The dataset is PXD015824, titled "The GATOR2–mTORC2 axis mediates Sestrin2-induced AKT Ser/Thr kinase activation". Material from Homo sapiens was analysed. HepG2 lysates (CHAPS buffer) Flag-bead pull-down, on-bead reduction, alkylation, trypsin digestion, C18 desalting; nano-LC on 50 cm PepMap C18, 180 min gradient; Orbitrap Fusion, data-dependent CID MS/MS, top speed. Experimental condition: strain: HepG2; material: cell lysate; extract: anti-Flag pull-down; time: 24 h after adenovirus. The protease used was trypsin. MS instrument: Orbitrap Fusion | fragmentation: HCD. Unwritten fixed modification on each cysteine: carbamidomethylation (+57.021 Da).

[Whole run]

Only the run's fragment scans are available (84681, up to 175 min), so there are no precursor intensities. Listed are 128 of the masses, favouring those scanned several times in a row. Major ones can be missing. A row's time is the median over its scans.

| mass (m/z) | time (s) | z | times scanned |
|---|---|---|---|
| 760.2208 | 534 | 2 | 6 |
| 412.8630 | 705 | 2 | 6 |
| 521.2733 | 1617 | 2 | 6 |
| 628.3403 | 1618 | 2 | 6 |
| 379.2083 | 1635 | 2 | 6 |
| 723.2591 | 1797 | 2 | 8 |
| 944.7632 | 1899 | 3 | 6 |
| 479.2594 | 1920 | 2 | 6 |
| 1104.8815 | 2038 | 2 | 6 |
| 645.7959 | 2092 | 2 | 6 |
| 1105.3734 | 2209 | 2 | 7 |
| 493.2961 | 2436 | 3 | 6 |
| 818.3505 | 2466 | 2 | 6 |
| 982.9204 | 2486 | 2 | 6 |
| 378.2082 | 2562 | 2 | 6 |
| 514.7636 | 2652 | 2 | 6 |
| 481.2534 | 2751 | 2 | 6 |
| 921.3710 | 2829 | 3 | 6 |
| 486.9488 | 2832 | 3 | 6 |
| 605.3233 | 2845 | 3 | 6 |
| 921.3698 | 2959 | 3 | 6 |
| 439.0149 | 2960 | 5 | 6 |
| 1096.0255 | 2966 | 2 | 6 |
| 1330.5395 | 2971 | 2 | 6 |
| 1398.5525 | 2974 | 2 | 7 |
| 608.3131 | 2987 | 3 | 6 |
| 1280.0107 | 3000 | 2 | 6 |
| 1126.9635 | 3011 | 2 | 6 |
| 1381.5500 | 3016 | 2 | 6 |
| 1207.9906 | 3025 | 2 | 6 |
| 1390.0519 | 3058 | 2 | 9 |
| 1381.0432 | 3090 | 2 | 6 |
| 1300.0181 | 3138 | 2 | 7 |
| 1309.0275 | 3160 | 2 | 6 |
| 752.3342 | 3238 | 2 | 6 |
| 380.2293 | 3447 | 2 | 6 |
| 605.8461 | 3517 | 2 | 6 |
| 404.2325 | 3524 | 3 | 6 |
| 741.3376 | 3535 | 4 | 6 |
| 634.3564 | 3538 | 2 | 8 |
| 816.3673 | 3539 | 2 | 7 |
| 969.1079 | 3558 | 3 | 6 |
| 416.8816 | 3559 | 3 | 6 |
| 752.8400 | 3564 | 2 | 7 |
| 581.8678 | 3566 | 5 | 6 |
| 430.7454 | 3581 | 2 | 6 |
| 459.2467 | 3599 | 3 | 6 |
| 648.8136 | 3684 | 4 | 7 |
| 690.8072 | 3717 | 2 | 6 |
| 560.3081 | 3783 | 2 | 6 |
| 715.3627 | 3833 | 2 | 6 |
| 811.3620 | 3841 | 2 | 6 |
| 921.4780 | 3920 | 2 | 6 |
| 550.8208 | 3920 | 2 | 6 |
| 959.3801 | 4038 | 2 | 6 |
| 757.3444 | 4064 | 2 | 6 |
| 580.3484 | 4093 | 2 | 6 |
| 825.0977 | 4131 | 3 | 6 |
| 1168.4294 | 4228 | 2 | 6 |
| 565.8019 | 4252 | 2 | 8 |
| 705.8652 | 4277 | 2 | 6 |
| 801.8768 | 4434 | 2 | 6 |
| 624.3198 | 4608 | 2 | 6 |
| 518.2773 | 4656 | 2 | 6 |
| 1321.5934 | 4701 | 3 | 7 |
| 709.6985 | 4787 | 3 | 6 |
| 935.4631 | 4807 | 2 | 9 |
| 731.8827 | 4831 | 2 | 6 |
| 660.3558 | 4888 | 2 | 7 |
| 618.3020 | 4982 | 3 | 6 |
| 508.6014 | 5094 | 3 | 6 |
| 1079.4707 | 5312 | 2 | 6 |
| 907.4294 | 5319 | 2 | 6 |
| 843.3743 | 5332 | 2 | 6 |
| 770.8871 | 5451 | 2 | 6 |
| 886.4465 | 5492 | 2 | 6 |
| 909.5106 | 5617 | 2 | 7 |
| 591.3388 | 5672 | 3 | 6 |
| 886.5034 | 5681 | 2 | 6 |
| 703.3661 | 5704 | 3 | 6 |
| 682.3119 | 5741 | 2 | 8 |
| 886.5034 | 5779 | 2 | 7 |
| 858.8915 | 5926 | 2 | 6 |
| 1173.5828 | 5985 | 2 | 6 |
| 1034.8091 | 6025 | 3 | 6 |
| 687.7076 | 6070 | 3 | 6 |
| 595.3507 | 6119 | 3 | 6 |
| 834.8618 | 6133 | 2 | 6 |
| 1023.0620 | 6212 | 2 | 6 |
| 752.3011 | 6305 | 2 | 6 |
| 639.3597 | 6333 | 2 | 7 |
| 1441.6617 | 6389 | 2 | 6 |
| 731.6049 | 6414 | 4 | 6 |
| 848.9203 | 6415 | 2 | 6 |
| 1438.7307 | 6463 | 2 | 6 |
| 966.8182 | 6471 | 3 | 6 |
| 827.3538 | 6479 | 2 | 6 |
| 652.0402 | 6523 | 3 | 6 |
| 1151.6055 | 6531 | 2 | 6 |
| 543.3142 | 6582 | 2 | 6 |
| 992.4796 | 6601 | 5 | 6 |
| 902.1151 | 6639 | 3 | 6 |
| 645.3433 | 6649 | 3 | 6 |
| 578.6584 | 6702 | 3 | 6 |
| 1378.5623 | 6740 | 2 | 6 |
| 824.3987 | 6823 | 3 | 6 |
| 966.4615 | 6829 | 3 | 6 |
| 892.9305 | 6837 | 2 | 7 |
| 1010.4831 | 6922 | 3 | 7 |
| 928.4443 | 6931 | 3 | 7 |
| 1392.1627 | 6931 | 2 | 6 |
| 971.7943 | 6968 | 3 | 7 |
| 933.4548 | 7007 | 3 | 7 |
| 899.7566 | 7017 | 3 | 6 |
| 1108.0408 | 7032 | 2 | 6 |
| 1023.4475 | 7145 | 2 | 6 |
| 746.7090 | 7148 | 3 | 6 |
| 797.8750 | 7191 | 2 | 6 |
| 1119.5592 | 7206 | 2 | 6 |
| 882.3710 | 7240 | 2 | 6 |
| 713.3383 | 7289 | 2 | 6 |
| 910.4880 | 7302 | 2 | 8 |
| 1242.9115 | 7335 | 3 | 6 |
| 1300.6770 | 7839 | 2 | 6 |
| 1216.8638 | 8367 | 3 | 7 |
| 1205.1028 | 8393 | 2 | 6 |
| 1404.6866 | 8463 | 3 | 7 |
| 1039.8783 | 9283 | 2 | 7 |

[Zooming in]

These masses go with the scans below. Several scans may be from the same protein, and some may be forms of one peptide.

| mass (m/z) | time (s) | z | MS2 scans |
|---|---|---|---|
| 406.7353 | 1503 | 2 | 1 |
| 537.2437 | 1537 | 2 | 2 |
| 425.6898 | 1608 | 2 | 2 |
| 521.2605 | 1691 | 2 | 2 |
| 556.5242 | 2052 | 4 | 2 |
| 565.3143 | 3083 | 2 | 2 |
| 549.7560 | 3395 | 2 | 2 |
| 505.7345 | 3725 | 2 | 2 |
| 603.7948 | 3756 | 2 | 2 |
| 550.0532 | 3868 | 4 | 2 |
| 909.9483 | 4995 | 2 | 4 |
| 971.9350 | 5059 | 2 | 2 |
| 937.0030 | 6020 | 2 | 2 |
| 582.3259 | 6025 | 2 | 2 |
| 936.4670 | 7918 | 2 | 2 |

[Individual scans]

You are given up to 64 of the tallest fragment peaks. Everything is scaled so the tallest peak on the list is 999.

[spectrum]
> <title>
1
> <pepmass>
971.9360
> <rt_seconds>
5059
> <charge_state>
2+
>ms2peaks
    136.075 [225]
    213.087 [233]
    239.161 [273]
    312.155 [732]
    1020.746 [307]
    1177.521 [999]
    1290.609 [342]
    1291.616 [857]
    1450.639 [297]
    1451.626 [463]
Ion assignments: y10+ = 1177.521; y11+ +L = 1290.609; y12+ +C = 1450.639; b2-H2O+ = 213.087; b3-H2O+ = 312.155; imm. Y = 136.075
Candidate peptides:
  ETVYCLNDDDETEVLK 0.60
  anything else 0.40

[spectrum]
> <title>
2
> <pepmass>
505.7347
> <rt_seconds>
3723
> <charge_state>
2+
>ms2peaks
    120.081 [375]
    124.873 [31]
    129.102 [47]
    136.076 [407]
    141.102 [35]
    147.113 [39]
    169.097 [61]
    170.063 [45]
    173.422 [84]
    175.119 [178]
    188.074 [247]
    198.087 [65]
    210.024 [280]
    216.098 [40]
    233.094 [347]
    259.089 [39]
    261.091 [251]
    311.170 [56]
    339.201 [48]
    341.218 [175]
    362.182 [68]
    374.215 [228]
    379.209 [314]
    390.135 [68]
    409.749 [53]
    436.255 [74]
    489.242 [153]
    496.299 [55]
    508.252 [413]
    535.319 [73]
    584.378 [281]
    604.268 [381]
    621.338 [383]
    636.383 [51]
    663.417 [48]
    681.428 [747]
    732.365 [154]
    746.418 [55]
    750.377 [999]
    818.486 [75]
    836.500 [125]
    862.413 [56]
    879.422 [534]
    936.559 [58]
Ion assignments: y1+ +R = 175.119; y3+ +GF = 379.209; y4+ +E = 508.252; y5+ +I = 621.338; y5++ = 311.170; y6+ +E = 750.377; y7+ +E = 879.422; b2+ +ME = 261.091; b3+ +E = 390.135; y3-NH3+ = 362.182; y6-H2O+ = 732.365; a2+ = 233.094; imm. F = 120.081
Candidate peptides:
  MEEIEGFR 0.99

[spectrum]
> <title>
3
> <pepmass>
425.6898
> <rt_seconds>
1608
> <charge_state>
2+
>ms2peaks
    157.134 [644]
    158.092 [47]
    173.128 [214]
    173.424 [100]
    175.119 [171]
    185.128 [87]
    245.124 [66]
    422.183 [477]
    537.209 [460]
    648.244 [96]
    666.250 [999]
Ion assignments: y1+ +R = 175.119; y3+ +CS = 422.183; y4+ +D = 537.209; y5+ +E = 666.250; b2+ +AL = 185.128; y1-NH3+ = 158.092; y2-NH3+ = 245.124; y5-H2O+ = 648.244; a2+ = 157.134
Candidate peptides:
  ALEDCSR 0.99

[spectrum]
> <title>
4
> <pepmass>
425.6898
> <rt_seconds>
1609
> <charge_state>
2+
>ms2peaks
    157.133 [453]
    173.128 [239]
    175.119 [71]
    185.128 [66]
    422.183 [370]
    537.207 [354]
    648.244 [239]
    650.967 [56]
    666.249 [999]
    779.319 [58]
The same precursor as scan 3 and at about the same time. The peaks in common include scan 3's b2+, y1+, y3+, y4+ and y5+.
Ion assignments: y1+ +R = 175.119; y3+ +CS = 422.183; y4+ +D = 537.207; y5+ +E = 666.249; b2+ +AL = 185.128; y5-H2O+ = 648.244; a2+ = 157.133
Candidate peptides:
  ALEDCSR 0.99

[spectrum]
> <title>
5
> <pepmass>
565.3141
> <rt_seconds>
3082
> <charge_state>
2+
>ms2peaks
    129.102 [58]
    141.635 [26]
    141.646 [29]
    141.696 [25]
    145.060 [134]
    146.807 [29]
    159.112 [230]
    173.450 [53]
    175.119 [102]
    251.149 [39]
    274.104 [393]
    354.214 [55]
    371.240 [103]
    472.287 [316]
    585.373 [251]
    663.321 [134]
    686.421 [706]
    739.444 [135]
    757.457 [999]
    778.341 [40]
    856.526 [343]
Ion assignments: y1+ +R = 175.119; y3+ +PV = 371.240; y4+ +T = 472.287; y5+ +I = 585.373; y6+ +T = 686.421; y7+ +A = 757.457; y8+ +V = 856.526; b2+ +SG = 145.060; b3+ +E = 274.104; y3-NH3+ = 354.214; y7-H2O+ = 739.444
Candidate peptides:
  SGEVATITPVR 0.99

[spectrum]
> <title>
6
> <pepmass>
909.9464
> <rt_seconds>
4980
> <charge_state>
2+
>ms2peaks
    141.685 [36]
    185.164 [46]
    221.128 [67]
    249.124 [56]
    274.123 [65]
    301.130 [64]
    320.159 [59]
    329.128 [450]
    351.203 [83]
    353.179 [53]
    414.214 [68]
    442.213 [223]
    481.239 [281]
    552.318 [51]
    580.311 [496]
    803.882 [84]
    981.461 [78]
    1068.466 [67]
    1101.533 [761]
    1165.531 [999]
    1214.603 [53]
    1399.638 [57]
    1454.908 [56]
Ion assignments: nothing assigned
Candidate peptides: no peptide assigned

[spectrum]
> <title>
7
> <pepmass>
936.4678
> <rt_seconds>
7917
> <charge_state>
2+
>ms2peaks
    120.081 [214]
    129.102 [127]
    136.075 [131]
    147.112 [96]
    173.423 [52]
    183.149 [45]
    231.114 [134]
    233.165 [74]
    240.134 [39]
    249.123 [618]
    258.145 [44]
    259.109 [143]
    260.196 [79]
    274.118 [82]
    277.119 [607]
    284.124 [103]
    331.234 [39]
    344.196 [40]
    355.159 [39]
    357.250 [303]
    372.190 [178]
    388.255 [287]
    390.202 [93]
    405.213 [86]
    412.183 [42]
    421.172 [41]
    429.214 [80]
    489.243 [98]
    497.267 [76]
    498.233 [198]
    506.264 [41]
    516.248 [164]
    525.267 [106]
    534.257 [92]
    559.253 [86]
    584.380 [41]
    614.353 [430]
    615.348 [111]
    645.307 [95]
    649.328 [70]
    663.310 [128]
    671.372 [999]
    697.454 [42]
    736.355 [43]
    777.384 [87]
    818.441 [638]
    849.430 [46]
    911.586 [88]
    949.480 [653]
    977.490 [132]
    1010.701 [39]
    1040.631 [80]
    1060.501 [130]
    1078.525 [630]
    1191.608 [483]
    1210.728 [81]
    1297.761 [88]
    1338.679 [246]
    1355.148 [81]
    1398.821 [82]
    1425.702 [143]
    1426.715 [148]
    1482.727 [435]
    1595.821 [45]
Ion assignments: y1+ +K = 147.112; y2+ +L = 260.196; y3+ +A = 331.234; y4+ +G = 388.255; y6+ +PE = 614.353; y7+ +G = 671.372; y8+ +F = 818.441; y9+ +M = 949.480; y10+ +E = 1078.525; y11+ +L = 1191.608; y12+ +F = 1338.679; y13+ +S = 1425.702; y14+ +G = 1482.727; y15+ +I = 1595.821; b2+ +EF = 277.119; b3+ +I = 390.202; b5+ +GS = 534.257; y1-H2O+ = 129.102; b2-H2O+ = 259.109; b3-H2O+ = 372.190; b4-H2O+ = 429.214; b5-H2O+ = 516.248; b6-H2O+ = 663.310; a2+ = 249.123; a5+ = 506.264; internal IGS-H2O = 240.134; internal IGS = 258.145; internal GPE = 284.124; internal PEGA = 355.159; internal FIGS = 405.213; imm. F = 120.081; y13+ 13C = 1426.715
Candidate peptides:
  EFIGSFLEMFGPEGALK 0.99

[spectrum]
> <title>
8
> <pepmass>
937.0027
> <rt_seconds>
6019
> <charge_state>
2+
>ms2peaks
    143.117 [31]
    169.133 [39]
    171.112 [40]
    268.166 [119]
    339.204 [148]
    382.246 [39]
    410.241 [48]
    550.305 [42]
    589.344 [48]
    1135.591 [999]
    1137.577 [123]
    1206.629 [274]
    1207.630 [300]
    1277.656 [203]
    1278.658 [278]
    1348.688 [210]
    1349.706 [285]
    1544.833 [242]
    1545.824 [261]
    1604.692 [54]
Ion assignments: y5+ = 589.344; y11+ = 1135.591; y12+ +A = 1206.629; y13+ +A = 1277.656; y14+ +A = 1348.688; y16+ +PV = 1544.833; b2+ +AV = 171.112; a2+ = 143.117; internal PVA = 268.166; internal PVAA = 339.204; internal PVAAA = 410.241; y12+ 13C = 1207.630; y13+ 13C = 1278.658; y16+ 13C = 1545.824
Candidate peptides:
  AVGTPVAAAPSSGFAPGFLR 0.90

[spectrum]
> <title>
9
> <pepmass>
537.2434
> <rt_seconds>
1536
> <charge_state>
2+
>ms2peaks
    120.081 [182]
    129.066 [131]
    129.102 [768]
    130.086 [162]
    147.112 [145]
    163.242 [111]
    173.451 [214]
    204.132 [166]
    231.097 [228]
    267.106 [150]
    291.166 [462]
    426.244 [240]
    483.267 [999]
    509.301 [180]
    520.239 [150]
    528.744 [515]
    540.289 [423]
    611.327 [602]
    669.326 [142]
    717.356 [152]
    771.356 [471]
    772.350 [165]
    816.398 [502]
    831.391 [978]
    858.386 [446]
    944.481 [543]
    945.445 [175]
Ion assignments: y4+ = 426.244; y5+ +G = 483.267; y6+ +Q = 611.327; y7+ +C = 771.356; y8+ +S = 858.386; b2+ +AG = 129.066
Candidate peptides:
  AGSSCQGPGPR 0.99

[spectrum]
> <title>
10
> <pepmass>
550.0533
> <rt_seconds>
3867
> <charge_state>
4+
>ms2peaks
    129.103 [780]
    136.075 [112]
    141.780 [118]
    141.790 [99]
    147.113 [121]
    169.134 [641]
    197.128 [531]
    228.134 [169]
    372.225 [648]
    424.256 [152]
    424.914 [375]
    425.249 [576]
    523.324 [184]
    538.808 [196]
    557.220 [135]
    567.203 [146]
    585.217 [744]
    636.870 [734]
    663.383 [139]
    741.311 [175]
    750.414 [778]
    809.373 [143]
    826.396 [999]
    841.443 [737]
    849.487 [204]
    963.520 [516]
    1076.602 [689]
Ion assignments: y1+ +K = 147.113; y3+ +PQ = 372.225; y5+ +YK = 663.383; y6+ +S = 750.414; y7+ +V = 849.487; y7++ = 425.249; y8+ +N = 963.520; y9+ +L = 1076.602; y9++ = 538.808; y11++ +PV = 636.870; y11+++ = 424.914; b8+ = 826.396; y1-H2O+ = 129.103; b8-NH3+ = 809.373; internal VP-CO = 169.134; internal VP = 197.128; internal LN = 228.134; internal PVLN = 424.256; internal PVLNV = 523.324; internal PDEGGE = 585.217; imm. Y = 136.075
Candidate peptides:
  LKPDEGGEVPVLNVSYKPQK 0.90

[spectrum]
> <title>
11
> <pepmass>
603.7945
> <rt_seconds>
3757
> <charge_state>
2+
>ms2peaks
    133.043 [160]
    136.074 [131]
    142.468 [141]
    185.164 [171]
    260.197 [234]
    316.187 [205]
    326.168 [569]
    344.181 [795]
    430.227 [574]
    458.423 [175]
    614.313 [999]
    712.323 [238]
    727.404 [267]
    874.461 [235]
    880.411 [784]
Ion assignments: y4+ = 430.227; y6+ +PS = 614.313; y7+ +L = 727.404; y8+ +F = 874.461; imm. C(cam) = 133.043
Candidate peptides:
  ATCFLPSPGEK 0.90

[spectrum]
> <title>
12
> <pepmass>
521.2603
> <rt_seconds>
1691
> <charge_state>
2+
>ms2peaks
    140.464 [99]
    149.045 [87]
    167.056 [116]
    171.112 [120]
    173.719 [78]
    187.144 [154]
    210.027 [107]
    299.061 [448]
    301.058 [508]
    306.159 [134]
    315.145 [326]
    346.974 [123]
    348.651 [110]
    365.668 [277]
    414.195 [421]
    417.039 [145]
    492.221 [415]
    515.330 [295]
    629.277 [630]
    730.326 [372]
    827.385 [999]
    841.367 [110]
Ion assignments: y2+ +MR = 306.159; y4+ +GE = 492.221; y5+ +H = 629.277; y5++ = 315.145; y6+ +T = 730.326; y6++ = 365.668; y7+ +P = 827.385; y7++ = 414.195; a2+ = 187.144
Candidate peptides:
  LTPTHGEMR 0.99

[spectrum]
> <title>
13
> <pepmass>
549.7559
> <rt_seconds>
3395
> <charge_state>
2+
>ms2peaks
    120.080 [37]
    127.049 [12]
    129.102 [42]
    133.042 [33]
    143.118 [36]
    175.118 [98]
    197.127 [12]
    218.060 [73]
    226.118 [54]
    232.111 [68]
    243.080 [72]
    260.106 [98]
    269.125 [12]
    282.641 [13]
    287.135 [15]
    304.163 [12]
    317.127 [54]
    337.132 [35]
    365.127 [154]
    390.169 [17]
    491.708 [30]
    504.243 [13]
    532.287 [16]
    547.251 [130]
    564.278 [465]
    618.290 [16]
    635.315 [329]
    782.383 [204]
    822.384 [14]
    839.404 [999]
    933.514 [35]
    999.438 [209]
Ion assignments: y1+ +R = 175.118; y2+ +E = 304.163; y4+ +PY = 564.278; y4++ = 282.641; y5+ +A = 635.315; y6+ +F = 782.383; y7+ +G = 839.404; y8+ +C = 999.438; b2+ +VC = 260.106; b3+ +G = 317.127; y2-NH3+ = 287.135; y4-NH3+ = 547.251; y5-NH3+ = 618.290; y7-NH3+ = 822.384; y8-NH3++ = 491.708; a2+ = 232.111; internal CG = 218.060; internal CGF = 365.127; internal PYE = 390.169; imm. F = 120.080; imm. C(cam) = 133.042
Candidate peptides:
  VCGFAPYER 0.99

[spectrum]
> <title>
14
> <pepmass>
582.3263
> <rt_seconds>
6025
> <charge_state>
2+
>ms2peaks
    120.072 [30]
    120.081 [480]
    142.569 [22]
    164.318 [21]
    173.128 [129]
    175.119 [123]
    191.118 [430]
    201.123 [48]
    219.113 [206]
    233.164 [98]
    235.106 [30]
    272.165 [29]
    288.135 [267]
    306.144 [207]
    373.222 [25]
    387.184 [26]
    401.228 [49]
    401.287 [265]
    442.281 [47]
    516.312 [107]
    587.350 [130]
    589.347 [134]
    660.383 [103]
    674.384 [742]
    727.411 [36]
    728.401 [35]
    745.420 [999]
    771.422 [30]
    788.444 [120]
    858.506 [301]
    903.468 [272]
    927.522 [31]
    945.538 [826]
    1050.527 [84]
Ion assignments: y1+ +R = 175.119; y3+ +LL = 401.287; y4+ +D = 516.312; y5+ +A = 587.350; y6+ +S = 674.384; y7+ +A = 745.420; y8+ +L = 858.506; y9+ +S = 945.538; b2+ +AF = 219.113; b3+ +S = 306.144; y7-H2O+ = 727.411; y7-NH3+ = 728.401; y9-H2O+ = 927.522; b3-H2O+ = 288.135; a2+ = 191.118; internal SL-CO = 173.128; internal SL = 201.123; internal FS = 235.106; imm. F = 120.081
Candidate peptides:
  AFSLASADLLR 0.99
Probable co-eluting peptide: LFDQAFGLPR [z=2] - y5+ = 589.347; y6+ = 660.383; y7+ = 788.444; y8+ = 903.468

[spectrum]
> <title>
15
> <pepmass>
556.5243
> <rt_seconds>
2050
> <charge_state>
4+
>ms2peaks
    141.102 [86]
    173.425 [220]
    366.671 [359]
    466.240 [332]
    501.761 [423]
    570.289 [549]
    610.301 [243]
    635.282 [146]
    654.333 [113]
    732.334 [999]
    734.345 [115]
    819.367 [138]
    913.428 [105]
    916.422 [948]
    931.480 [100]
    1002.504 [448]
Ion assignments: y6+ = 635.282; y7+ +P = 732.334; y7++ = 366.671; y8+ +S = 819.367; y9+ +P = 916.422; b6+ = 610.301; b9+ +HAL = 931.480; b9++ = 466.240; b10+ +A = 1002.504; b10++ = 501.761; b11++ +H = 570.289; b13++ +PA = 654.333
Candidate peptides:
  HSASNLHALAHPAPSPGSCSPK 0.90

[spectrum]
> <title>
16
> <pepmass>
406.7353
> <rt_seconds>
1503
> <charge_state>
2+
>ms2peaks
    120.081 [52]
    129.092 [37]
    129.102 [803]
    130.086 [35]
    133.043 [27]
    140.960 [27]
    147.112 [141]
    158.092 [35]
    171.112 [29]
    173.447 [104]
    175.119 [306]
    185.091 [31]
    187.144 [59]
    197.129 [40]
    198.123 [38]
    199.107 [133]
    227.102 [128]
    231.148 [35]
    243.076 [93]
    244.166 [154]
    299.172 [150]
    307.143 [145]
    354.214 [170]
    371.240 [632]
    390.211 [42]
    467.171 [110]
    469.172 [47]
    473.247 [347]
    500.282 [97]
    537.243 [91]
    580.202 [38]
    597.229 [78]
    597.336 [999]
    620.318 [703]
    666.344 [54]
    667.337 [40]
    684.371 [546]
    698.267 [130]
Ion assignments: y1+ +R = 175.119; y3+ +PV = 371.240; y4+ +E = 500.282; y5+ +P = 597.336; y5++ = 299.172; y6+ +S = 684.371; y1-NH3+ = 158.092; y3-NH3+ = 354.214; y6-NH3+ = 667.337; b2-H2O+ = 198.123; b2-NH3+ = 199.107; internal SP = 185.091; internal PV = 197.129; internal PE = 227.102
Candidate peptides:
  KSPEPVR 0.99

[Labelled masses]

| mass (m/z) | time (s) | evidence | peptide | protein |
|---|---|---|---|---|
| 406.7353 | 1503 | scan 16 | KSPEPVR | CCN1 |
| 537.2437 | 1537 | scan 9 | AGSSCQGPGPR | CCDC88C |
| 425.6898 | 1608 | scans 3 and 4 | ALEDCSR | CCDC88C |
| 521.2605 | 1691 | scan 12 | LTPTHGEMR | ABCF1 |
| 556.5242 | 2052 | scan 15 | HSASNLHALAHPAPSPGSCSPK | ZFP36L2 |
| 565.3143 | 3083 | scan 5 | SGEVATITPVR | CCDC88C |
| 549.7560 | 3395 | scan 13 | VCGFAPYER | RPL36 |
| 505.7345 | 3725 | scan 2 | MEEIEGFR | DDX56 |
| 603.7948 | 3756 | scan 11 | ATCFLPSPGEK | TNS4 |
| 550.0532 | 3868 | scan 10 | LKPDEGGEVPVLNVSYKPQK | ABCE1 |
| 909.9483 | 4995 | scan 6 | not assigned | - |
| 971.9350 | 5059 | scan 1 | ETVYCLNDDDETEVLK (uncertain) | XRCC5, if the peptide is right |
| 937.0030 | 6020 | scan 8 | AVGTPVAAAPSSGFAPGFLR | ZFP36L2 |
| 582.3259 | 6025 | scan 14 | AFSLASADLLR | CCDC88C |
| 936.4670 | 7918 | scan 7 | EFIGSFLEMFGPEGALK | PCYT1A |

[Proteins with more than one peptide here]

- Scans 3, 4, 5, 9 and 14: 4 peptides of Protein Daple (CCDC88C, Q9P219). These scans cover residues 1804-1814, 1867-1877, 1947-1957 and 1995-2001 of its 2028 residues.
- Scans 8 and 15: 2 peptides of mRNA decay activator protein ZFP36L2 (ZFP36L2, P47974). These scans cover residues 35-54 and 56-77 of its 494 residues.